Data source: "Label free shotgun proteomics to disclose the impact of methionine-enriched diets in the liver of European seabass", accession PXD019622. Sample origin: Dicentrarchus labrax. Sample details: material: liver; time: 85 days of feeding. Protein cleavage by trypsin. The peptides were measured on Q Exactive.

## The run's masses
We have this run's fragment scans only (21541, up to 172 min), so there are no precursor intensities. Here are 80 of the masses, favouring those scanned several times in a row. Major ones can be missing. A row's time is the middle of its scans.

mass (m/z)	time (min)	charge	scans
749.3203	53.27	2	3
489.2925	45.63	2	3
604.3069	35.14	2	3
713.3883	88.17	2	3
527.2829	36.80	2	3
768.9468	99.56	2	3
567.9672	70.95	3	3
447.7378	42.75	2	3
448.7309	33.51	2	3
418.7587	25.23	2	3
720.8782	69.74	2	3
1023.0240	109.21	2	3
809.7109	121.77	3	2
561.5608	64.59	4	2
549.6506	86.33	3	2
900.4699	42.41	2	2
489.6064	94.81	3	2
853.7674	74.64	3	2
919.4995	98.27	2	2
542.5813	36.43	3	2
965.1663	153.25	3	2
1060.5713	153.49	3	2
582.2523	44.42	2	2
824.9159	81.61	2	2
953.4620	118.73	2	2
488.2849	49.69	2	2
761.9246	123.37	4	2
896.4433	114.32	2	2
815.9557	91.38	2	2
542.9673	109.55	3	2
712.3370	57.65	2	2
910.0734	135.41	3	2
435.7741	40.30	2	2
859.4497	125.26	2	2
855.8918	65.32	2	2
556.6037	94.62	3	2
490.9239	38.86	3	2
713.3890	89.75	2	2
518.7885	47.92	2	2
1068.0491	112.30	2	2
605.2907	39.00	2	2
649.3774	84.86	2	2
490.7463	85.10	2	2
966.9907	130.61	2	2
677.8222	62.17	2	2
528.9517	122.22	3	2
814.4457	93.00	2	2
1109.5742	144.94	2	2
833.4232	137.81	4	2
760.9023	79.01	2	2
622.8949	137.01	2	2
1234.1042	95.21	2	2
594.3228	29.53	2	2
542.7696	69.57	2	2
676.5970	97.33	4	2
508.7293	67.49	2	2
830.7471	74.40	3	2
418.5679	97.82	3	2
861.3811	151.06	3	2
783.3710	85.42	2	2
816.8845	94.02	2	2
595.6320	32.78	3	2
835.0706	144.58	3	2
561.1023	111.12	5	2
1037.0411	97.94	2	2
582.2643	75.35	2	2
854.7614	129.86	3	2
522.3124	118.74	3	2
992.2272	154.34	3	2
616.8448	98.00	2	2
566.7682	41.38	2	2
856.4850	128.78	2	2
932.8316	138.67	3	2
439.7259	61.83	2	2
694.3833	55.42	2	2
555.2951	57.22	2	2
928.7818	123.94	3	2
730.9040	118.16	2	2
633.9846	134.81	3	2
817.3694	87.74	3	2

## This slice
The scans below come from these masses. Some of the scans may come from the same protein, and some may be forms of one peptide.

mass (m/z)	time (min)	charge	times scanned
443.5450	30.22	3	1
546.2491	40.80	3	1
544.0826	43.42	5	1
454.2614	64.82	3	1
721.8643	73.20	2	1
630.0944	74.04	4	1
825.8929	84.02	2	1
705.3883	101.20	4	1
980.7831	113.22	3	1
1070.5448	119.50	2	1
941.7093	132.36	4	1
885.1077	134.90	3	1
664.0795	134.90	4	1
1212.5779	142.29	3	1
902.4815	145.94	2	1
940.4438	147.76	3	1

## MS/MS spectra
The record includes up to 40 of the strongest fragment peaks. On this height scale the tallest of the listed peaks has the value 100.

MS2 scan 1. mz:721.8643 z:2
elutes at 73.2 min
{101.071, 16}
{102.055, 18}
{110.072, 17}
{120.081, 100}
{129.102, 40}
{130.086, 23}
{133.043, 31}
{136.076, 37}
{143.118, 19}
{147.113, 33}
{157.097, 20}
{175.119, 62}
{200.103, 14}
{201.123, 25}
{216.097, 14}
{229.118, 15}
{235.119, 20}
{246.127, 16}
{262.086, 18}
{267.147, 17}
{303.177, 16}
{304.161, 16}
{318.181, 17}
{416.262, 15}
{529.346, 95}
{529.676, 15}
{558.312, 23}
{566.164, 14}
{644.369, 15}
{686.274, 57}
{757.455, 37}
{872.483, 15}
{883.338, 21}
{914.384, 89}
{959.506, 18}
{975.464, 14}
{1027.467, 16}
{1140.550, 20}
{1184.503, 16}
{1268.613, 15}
Plausible peptides: {"[Gln->pyro-Glu]-QTDRSDIDILQR": "99%"}
From: Peroxisomal sarcosine oxidase (pipox, A0A8C4E2U3)
Fragment annotation: 175.119 (y1), 303.177 (y2), 416.262 (y3), 529.346 (y4), 644.369 (y5), 757.455 (y6), 872.483 (y7), 959.506 (y8), 558.312 (y9^2), 686.274 (b6), 914.384 (b8), 1027.467 (b9), 1140.550 (b10), 1268.613 (b11), 201.123 (internal-DI-28), 229.118 (internal-DI), 101.071 (imm Q)

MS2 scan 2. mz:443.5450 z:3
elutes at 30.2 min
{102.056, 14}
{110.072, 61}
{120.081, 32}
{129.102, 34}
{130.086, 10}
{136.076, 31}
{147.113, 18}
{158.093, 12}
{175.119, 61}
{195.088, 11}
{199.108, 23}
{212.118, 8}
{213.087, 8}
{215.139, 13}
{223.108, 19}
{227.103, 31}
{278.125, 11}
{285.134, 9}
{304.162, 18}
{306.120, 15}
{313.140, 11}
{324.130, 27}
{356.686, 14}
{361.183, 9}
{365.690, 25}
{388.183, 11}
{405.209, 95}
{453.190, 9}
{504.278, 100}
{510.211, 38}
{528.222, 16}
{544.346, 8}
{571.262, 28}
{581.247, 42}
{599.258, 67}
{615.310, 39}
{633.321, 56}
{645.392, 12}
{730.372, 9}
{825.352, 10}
Plausible peptides: {"EGHFGAPEVTER": "99%"}
From: Spectrin beta chain (sptbn2, A0A8C4DBY1)
Fragment annotation: 175.119 (y1), 304.162 (y2), 405.209 (y3), 504.278 (y4), 633.321 (y5), 730.372 (y6), 365.690 (y6^2), 324.130 (b3), 528.222 (b5), 599.258 (b6), 825.352 (b8), 158.093 (y1-17), 388.183 (y3-17), 615.310 (y5-18), 356.686 (y6-18^2), 306.120 (b3-18), 453.190 (b4-18), 510.211 (b5-18), 581.247 (b6-18), 102.056 (a1), 571.262 (a6), 195.088 (internal-GH), 199.108 (internal-PE-28), 227.103 (internal-PE), 285.134 (internal-HF), 110.072 (imm H), 120.081 (imm F)

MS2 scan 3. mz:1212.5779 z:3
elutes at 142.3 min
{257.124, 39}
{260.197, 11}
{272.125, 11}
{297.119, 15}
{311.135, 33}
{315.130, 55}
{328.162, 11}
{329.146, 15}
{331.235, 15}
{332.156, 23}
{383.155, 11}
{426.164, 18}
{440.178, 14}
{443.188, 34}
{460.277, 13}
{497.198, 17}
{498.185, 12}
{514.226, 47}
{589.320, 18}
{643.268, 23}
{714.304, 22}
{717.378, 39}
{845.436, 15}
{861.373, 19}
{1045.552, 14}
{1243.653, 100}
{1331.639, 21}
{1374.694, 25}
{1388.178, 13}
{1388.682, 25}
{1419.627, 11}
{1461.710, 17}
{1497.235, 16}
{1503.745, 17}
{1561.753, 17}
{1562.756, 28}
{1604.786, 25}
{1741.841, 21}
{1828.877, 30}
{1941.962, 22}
Plausible peptides: {"DAQQAEAFLNSQEYVLSHTEMPTSLQGAEEAIK": "99%"}
From: Spectrin beta chain (sptbn2, A0A8C4DBY1)
Fragment annotation: 260.197 (y2), 331.235 (y3), 460.277 (y4), 589.320 (y5), 717.378 (y7), 845.436 (y8), 1045.552 (y10), 1243.653 (y12), 1374.694 (y13), 1503.745 (y14), 1604.786 (y15), 1741.841 (y16), 1828.877 (y17), 1941.962 (y18), 1331.639 (y24^2), 1388.178 (y25^2), 1461.710 (y26^2), 1497.235 (y27^2), 1561.753 (y28^2), 315.130 (b3), 443.188 (b4), 514.226 (b5), 643.268 (b6), 714.304 (b7), 861.373 (b8), 297.119 (b3-18), 426.164 (b4-17), 497.198 (b5-17), 257.124 (internal-QQ), 272.125 (internal-AEA), 311.135 (internal-QAE-18), 328.162 (internal-AQQ), 329.146 (internal-QAE), 1388.682 (y25^2 isotope)

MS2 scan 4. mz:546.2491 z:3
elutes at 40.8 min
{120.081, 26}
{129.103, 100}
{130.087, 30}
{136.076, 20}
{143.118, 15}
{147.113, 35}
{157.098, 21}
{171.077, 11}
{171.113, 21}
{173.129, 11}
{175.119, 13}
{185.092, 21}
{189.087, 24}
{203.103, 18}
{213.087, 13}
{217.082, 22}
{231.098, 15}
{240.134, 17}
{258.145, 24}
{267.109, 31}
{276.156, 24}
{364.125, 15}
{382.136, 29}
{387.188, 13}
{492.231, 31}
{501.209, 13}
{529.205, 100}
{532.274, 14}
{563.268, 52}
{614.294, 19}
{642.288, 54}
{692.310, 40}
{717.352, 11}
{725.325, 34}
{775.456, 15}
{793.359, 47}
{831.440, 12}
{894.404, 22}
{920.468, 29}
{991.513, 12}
Plausible peptides: {"HEDFLTTTEASEEK": "99%"}
From: Spectrin beta chain (sptbn2, A0A8C4DBY1)
Fragment annotation: 147.113 (y1), 276.156 (y2), 203.103 (y3^2), 492.231 (y4), 563.268 (y5), 692.310 (y6), 793.359 (y7), 894.404 (y8), 267.109 (b2), 382.136 (b3), 529.205 (b4), 642.288 (b5), 129.103 (y1-18), 130.087 (y1-17), 258.145 (y2-18), 387.188 (y3-18), 364.125 (b3-18), 725.325 (b6-18), 501.209 (a4), 614.294 (a5), 189.087 (internal-SE-28), 213.087 (internal-TE-18), 217.082 (internal-SE), 231.098 (internal-TE), 120.081 (imm F)

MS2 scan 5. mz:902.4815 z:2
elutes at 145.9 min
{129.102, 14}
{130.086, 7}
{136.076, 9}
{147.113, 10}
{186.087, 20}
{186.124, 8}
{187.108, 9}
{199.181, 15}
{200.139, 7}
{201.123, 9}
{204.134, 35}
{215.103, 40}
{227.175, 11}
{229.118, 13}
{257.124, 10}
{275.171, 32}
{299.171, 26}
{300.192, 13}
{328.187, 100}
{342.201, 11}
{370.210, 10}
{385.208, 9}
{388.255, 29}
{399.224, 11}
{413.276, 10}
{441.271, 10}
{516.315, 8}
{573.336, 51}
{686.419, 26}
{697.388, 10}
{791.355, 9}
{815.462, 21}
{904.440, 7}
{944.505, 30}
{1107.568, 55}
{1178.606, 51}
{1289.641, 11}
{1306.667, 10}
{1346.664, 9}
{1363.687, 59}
Plausible peptides: {"VDLLGQAYEELGQLAGK": "99%"}
From: Spectrin beta chain (sptbn2, A0A8C4DBY1)
Fragment annotation: 147.113 (y1), 204.134 (y2), 275.171 (y3), 388.255 (y4), 516.315 (y5), 573.336 (y6), 686.419 (y7), 815.462 (y8), 944.505 (y9), 1107.568 (y10), 1178.606 (y11), 1306.667 (y12), 1363.687 (y13), 215.103 (b2), 328.187 (b3), 441.271 (b4), 697.388 (b7), 129.102 (y1-18), 130.086 (y1-17), 186.124 (y2-18), 1289.641 (y12-17), 1346.664 (y13-17), 187.108 (a2), 300.192 (a3), 413.276 (a4), 186.087 (internal-GQ), 199.181 (internal-LL-28), 201.123 (internal-DL-28), 227.175 (internal-LL), 229.118 (internal-DL), 257.124 (internal-GQA), 299.171 (internal-LGQ), 342.201 (internal-DLL), 370.210 (internal-LGQA), 399.224 (internal-DLLG), 136.076 (imm Y)

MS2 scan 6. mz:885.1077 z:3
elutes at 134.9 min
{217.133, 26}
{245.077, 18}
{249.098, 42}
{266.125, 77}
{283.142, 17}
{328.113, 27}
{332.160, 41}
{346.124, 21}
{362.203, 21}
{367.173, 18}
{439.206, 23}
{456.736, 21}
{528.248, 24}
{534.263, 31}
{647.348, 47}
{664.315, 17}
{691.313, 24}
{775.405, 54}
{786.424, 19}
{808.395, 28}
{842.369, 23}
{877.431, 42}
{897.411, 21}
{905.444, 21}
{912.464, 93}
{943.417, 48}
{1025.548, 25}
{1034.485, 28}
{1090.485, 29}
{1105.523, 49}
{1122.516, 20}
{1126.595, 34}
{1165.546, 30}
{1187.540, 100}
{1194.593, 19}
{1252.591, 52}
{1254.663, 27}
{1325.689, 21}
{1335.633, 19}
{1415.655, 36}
Plausible peptides: {"HQTLEQALEDYAQTIHQLANSSR": "99%"}
From: Spectrin beta chain (sptbn2, A0A8C4DBY1)
Fragment annotation: 534.263 (y5), 647.348 (y6), 775.405 (y7), 912.464 (y8), 456.736 (y8^2), 1025.548 (y9), 1126.595 (y10), 1254.663 (y11), 1325.689 (y12), 1194.593 (y21^2), 266.125 (b2), 367.173 (b3), 808.395 (b7), 1165.546 (b10), 332.160 (y3-17), 249.098 (b2-17), 245.077 (internal-ED)
Likely co-fragmented peptide: SVPAYFAETLYYAM[Oxidation]K (2+), giving 528.248 (y4), 691.313 (y5), 905.444 (y7), 1034.485 (y8), 1105.523 (y9), 1252.591 (y10), 1415.655 (y11)

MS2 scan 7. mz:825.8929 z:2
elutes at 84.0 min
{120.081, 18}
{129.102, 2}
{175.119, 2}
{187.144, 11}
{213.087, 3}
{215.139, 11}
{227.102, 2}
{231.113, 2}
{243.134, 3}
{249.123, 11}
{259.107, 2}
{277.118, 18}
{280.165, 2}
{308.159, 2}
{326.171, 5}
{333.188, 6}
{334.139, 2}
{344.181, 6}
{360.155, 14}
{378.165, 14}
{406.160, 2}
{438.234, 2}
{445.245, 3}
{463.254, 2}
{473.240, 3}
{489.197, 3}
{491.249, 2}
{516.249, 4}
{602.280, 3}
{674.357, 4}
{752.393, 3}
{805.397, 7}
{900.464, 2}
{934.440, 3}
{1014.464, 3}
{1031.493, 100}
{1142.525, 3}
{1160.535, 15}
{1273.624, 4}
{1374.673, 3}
Plausible peptides: {"FETLEPEMNNLGTR": "99%"}
From: Spectrin beta chain (sptbn2, A0A8C4DBY1)
Fragment annotation: 175.119 (y1), 333.188 (y3), 674.357 (y6), 805.397 (y7), 934.440 (y8), 1031.493 (y9), 516.249 (y9^2), 1160.535 (y10), 1273.624 (y11), 1374.673 (y12), 277.118 (b2), 378.165 (b3), 491.249 (b4), 1014.464 (y9-17), 1142.525 (y10-18), 259.107 (b2-18), 360.155 (b3-18), 473.240 (b4-18), 602.280 (b5-18), 249.123 (a2), 463.254 (a4), 187.144 (internal-TL-28), 215.139 (internal-TL), 227.102 (internal-EP), 243.134 (internal-LE), 326.171 (internal-ETL-18), 344.181 (internal-ETL), 120.081 (imm F)

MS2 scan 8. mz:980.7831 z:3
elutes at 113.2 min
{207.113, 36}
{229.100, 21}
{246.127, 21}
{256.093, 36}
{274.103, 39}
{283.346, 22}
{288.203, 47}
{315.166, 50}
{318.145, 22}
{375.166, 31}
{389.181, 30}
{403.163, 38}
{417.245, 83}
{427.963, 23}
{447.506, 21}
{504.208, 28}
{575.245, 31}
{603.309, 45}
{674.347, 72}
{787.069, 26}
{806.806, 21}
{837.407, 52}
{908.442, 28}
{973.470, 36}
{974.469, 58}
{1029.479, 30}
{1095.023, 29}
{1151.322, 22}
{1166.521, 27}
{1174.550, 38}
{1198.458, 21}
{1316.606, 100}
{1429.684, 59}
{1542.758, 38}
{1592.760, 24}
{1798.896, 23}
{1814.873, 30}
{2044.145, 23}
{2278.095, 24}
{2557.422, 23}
Plausible peptides: {"ADSFTAC[Carbamidomethyl]IEMGNTLINNNHYAADEIR": "99%"}
From: Spectrin beta chain (sptbn2, A0A8C4DBY1)
Fragment annotation: 288.203 (y2), 417.245 (y3), 603.309 (y5), 674.347 (y6), 837.407 (y7), 974.469 (y8), 1316.606 (y11), 1429.684 (y12), 1542.758 (y13), 1814.873 (y16), 973.470 (y17^2), 1174.550 (y20^2), 274.103 (b3), 1029.479 (y18-17^2), 256.093 (b3-18), 403.163 (b4-18), 504.208 (b5-18), 575.245 (b6-18)

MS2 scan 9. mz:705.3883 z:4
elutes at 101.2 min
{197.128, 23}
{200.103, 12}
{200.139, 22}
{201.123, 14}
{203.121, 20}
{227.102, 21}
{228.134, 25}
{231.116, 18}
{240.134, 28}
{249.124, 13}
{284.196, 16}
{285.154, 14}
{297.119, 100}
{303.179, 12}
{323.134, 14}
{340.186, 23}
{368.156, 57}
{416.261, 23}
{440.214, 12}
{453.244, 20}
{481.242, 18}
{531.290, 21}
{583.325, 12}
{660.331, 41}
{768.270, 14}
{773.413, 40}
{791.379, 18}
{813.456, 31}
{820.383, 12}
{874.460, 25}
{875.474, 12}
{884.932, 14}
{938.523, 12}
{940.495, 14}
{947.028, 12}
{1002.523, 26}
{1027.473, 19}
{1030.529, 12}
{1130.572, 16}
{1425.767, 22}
Plausible peptides: {"EGQALVAEKPELKPVVQQTLEDLQR": "90%"}
From: Spectrin beta chain (sptbn2, A0A8C4DBY1)
Fragment annotation: 303.179 (y2), 416.261 (y3), 531.290 (y4), 660.331 (y5), 773.413 (y6), 874.460 (y7), 1002.523 (y8), 1130.572 (y9), 1425.767 (y12), 947.028 (y16^2), 938.523 (y16-17^2), 297.119 (b3-18), 368.156 (b4-18), 481.242 (b5-18), 197.128 (internal-PV), 200.103 (internal-QA), 200.139 (internal-VQ-28), 227.102 (internal-PE), 228.134 (internal-VQ), 284.196 (internal-ALV), 340.186 (internal-PEL)

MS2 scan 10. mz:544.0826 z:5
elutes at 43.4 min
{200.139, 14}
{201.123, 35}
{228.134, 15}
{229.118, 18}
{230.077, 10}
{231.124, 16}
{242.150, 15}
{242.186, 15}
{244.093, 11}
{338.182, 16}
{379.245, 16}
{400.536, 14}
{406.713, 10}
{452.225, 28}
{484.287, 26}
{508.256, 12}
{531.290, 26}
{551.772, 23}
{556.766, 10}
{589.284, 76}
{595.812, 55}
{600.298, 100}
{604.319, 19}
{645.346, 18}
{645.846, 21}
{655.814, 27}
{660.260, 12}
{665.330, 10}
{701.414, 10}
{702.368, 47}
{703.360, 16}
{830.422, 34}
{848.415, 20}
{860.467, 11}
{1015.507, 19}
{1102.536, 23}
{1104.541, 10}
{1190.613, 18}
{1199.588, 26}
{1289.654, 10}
Plausible peptides: {"LKHPGVTVDNEVVEPSGQQLHNYR": "99%"}
From: Histamine N-methyltransferase (LOC127366032, A0A8C4HZB9)
Fragment annotation: 338.182 (y2), 452.225 (y3), 589.284 (y4), 702.368 (y5), 830.422 (y6), 1015.507 (y8), 508.256 (y8^2), 1102.536 (y9), 551.772 (y9^2), 1199.588 (y10), 600.298 (y10^2), 400.536 (y10^3), 242.186 (b2), 379.245 (b3), 531.290 (b10^2), 1190.613 (b11), 595.812 (b11^2), 645.346 (b12^2), 655.814 (y11-18^2), 201.123 (internal-VT), 229.118 (internal-EV), 230.077 (internal-DN), 242.150 (internal-QL), 244.093 (internal-NE), 645.846 (b12^2 isotope)

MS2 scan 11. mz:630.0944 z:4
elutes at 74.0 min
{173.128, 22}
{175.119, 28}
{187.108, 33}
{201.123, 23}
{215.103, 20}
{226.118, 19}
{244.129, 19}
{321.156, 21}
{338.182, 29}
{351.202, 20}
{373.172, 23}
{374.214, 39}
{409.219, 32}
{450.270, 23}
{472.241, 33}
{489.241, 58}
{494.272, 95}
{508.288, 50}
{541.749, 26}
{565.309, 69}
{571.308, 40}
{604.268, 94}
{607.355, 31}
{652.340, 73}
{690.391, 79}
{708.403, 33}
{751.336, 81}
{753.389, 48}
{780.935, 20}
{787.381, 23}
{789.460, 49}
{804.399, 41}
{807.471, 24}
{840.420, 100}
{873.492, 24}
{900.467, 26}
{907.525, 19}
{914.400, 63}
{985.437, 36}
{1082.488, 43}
Plausible peptides: {"DKEVVTDIKPGPVVTVSTSAGVYR": "99%"}
From: Peroxisomal sarcosine oxidase (pipox, A0A8C4E2U3)
Fragment annotation: 175.119 (y1), 338.182 (y2), 494.272 (y4), 565.309 (y5), 652.340 (y6), 753.389 (y7), 840.420 (y8), 244.129 (b2), 373.172 (b3), 472.241 (b4), 571.308 (b5), 787.381 (b7), 900.467 (b8), 321.156 (y2-17), 226.118 (b2-18), 780.935 (b15-18^2), 173.128 (internal-VT-28), 187.108 (internal-VS), 201.123 (internal-VT), 351.202 (internal-PGPV), 450.270 (internal-PGPVV)

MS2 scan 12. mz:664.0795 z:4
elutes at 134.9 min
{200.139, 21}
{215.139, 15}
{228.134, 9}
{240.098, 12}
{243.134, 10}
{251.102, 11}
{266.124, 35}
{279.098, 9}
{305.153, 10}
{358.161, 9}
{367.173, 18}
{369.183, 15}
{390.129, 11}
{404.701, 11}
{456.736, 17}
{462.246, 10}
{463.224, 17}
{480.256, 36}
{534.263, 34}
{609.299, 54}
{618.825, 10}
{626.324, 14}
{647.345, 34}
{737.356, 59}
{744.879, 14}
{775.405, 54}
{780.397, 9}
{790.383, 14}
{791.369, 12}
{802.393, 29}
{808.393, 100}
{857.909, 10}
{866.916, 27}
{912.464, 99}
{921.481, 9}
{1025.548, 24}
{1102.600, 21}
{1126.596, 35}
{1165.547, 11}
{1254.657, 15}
The same neutral mass as scan 6, in a different charge state and at about the same time. Recurring here: scan 6's y5, y6, y7, y8, y8^2, y9, y10 and y11.
Plausible peptides: {"HQTLEQALEDYAQTIHQLANSSR": "99%"}
From: Spectrin beta chain (sptbn2, A0A8C4DBY1)
Fragment annotation: 463.224 (y4), 534.263 (y5), 647.345 (y6), 775.405 (y7), 912.464 (y8), 456.736 (y8^2), 1025.548 (y9), 1126.596 (y10), 1254.657 (y11), 744.879 (y13^2), 802.393 (y14^2), 866.916 (y15^2), 266.124 (b2), 367.173 (b3), 480.256 (b4), 609.299 (b5), 305.153 (b5^2), 737.356 (b6), 369.183 (b6^2), 808.393 (b7), 404.701 (b7^2), 921.481 (b8), 1165.547 (b10), 618.825 (y11-18^2), 857.909 (y15-18^2), 462.246 (b4-18), 790.383 (b7-18), 791.369 (b7-17), 780.397 (a7), 215.139 (internal-TL), 243.134 (internal-LE), 251.102 (internal-DY-28), 279.098 (internal-DY), 358.161 (internal-LED)

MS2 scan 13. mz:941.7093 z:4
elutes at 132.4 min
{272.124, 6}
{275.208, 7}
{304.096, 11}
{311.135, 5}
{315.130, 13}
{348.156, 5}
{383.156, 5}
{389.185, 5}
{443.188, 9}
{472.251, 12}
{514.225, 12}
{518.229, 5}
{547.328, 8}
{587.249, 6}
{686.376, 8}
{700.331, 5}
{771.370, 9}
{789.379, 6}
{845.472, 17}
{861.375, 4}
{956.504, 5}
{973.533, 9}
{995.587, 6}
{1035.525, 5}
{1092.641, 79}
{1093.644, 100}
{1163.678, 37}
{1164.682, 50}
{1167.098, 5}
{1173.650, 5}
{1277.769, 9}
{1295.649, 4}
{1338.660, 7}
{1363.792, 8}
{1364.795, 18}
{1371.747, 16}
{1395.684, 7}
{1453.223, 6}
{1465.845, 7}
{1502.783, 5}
Relative to scan 3, this peptide measures about 128.10 Da heavier. The peaks in common include that scan's b3, b4, b5 and b8. Shifted by that mass: scan 3's y7 to 845.472 (y8 here), y8 to 973.533 (y9 here), y10 to 1173.650 (y11 here), y12 to 1371.747 (y13 here), y13 to 1502.783 (y14 here).
Plausible peptides: {"DAQQAEAFLNSQEYVLSHTEMPTSLQGAEEAIKK": "90%"}
From: Spectrin beta chain (sptbn2, A0A8C4DBY1)
Fragment annotation: 275.208 (y2), 845.472 (y8), 973.533 (y9), 1173.650 (y11), 1371.747 (y13), 686.376 (y13^2), 1502.783 (y14), 1035.525 (y19^2), 1338.660 (y24^2), 1395.684 (y25^2), 315.130 (b3), 443.188 (b4), 514.225 (b5), 861.375 (b8), 956.504 (y9-17), 272.124 (internal-AEA), 348.156 (internal-EAF)

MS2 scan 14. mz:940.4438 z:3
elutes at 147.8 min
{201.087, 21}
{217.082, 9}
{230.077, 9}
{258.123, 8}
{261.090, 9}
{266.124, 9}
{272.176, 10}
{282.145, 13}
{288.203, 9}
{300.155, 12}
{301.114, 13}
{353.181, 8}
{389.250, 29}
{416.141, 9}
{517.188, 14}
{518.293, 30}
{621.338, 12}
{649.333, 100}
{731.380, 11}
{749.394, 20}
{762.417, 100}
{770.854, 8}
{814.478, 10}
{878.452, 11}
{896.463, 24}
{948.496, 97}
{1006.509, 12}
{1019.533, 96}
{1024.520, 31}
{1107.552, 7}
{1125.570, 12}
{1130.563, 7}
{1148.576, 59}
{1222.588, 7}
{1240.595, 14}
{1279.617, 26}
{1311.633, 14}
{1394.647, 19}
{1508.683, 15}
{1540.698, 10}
Plausible peptides: {"EAVALHQFQTDANDMEAWIMETLR": "99%"}
From: Spectrin beta chain (sptbn2, A0A8C4DBY1)
Fragment annotation: 288.203 (y2), 389.250 (y3), 518.293 (y4), 649.333 (y5), 762.417 (y6), 948.496 (y7), 1019.533 (y8), 1148.576 (y9), 1279.617 (y10), 1394.647 (y11), 1508.683 (y12), 201.087 (b2), 300.155 (b3), 621.338 (b6), 749.394 (b7), 896.463 (b8), 1024.520 (b9), 1125.570 (b10), 1240.595 (b11), 1311.633 (b12), 1540.698 (b14), 770.854 (b14^2), 1130.563 (y9-18), 282.145 (b3-18), 353.181 (b4-18), 731.380 (b7-18), 878.452 (b8-18), 1006.509 (b9-18), 1107.552 (b10-18), 1222.588 (b11-18), 217.082 (internal-TD), 230.077 (internal-ND), 258.123 (internal-AW), 261.090 (internal-ME), 266.124 (internal-HQ), 301.114 (internal-DAN), 416.141 (internal-DAND)

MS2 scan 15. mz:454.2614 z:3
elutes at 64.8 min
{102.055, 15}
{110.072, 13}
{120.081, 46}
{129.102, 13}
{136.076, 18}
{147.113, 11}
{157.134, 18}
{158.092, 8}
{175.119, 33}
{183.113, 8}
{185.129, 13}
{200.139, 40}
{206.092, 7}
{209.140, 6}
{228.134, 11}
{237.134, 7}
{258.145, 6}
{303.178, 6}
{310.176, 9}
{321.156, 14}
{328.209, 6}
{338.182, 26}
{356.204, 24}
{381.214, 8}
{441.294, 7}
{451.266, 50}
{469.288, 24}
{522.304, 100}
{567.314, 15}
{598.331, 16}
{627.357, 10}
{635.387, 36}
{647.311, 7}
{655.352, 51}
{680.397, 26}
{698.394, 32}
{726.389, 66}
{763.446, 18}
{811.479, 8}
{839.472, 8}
Plausible peptides: {"RQALEGALALYR": "99%"}
From: Spectrin beta chain (sptbn2, A0A8C4DBY1)
Fragment annotation: 175.119 (y1), 338.182 (y2), 451.266 (y3), 522.304 (y4), 635.387 (y5), 763.446 (y7), 356.204 (b3), 469.288 (b4), 598.331 (b5), 655.352 (b6), 726.389 (b7), 839.472 (b8), 158.092 (y1-17), 321.156 (y2-17), 328.209 (a3), 441.294 (a4), 627.357 (a6), 698.394 (a7), 811.479 (a8), 157.134 (internal-AL-28), 185.129 (internal-AL), 102.055 (imm E), 136.076 (imm Y)

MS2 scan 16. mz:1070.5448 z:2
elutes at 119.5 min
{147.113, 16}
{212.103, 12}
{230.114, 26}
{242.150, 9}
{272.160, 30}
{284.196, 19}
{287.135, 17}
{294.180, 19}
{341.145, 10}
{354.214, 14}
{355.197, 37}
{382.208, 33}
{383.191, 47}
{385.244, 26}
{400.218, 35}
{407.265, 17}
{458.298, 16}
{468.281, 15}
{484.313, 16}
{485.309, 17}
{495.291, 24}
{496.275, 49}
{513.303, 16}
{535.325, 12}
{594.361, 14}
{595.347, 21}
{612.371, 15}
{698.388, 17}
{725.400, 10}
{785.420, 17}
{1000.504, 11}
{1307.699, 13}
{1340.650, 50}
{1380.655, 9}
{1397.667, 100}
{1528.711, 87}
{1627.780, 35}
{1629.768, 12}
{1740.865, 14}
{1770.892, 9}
Plausible peptides: {"QTGLLVMGPENSQSYQLFK": "99%"}
From: Peroxisomal sarcosine oxidase (pipox, A0A8C4E2U3)
Fragment annotation: 147.113 (y1), 294.180 (y2), 407.265 (y3), 535.325 (y4), 698.388 (y5), 785.420 (y6), 1000.504 (y8), 1340.650 (y11), 1397.667 (y12), 1528.711 (y13), 1627.780 (y14), 1740.865 (y15), 230.114 (b2), 287.135 (b3), 400.218 (b4), 513.303 (b5), 612.371 (b6), 1380.655 (y12-17), 212.103 (b2-18), 382.208 (b4-18), 383.191 (b4-17), 495.291 (b5-18), 496.275 (b5-17), 594.361 (b6-18), 595.347 (b6-17), 725.400 (b7-18), 485.309 (a5), 242.150 (internal-QL), 272.160 (internal-TGL), 284.196 (internal-GLL), 341.145 (internal-PEN), 385.244 (internal-TGLL)

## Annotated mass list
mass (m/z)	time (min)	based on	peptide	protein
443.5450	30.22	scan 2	EGHFGAPEVTER	sptbn2
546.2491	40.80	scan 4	HEDFLTTTEASEEK	sptbn2
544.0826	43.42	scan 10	LKHPGVTVDNEVVEPSGQQLHNYR	Histamine N-methyltransferase (A0A8C4HZB9)
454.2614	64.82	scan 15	RQALEGALALYR	sptbn2
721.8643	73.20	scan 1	[Gln->pyro-Glu]-QTDRSDIDILQR	pipox
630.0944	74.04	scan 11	DKEVVTDIKPGPVVTVSTSAGVYR	pipox
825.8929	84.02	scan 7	FETLEPEMNNLGTR	sptbn2
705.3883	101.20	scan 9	EGQALVAEKPELKPVVQQTLEDLQR	sptbn2
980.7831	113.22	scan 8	ADSFTAC[Carbamidomethyl]IEMGNTLINNNHYAADEIR	sptbn2
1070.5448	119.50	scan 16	QTGLLVMGPENSQSYQLFK	pipox
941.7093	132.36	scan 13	DAQQAEAFLNSQEYVLSHTEMPTSLQGAEEAIKK	sptbn2
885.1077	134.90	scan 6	HQTLEQALEDYAQTIHQLANSSR	sptbn2
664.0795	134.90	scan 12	HQTLEQALEDYAQTIHQLANSSR	sptbn2
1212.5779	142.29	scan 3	DAQQAEAFLNSQEYVLSHTEMPTSLQGAEEAIK	sptbn2
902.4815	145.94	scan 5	VDLLGQAYEELGQLAGK	sptbn2
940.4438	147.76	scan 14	EAVALHQFQTDANDMEAWIMETLR	sptbn2

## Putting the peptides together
- Scans 1, 11 and 16: 3 peptides of Peroxisomal sarcosine oxidase (pipox, A0A8C4E2U3). These scans cover residues 88-106, 170-193 and 287-298 of its 388 residues.
- Scans 2, 3, 4, 5, 6, 7, 8, 9, 12, 13, 14 and 15: 11 peptides of Spectrin beta chain (sptbn2, A0A8C4DBY1). These scans cover residues 651-667, 745-756, 780-803, 880-891, 929-942, 1215-1262, 1374-1398, 1671-1693 and 2001-2026 of its 2388 residues.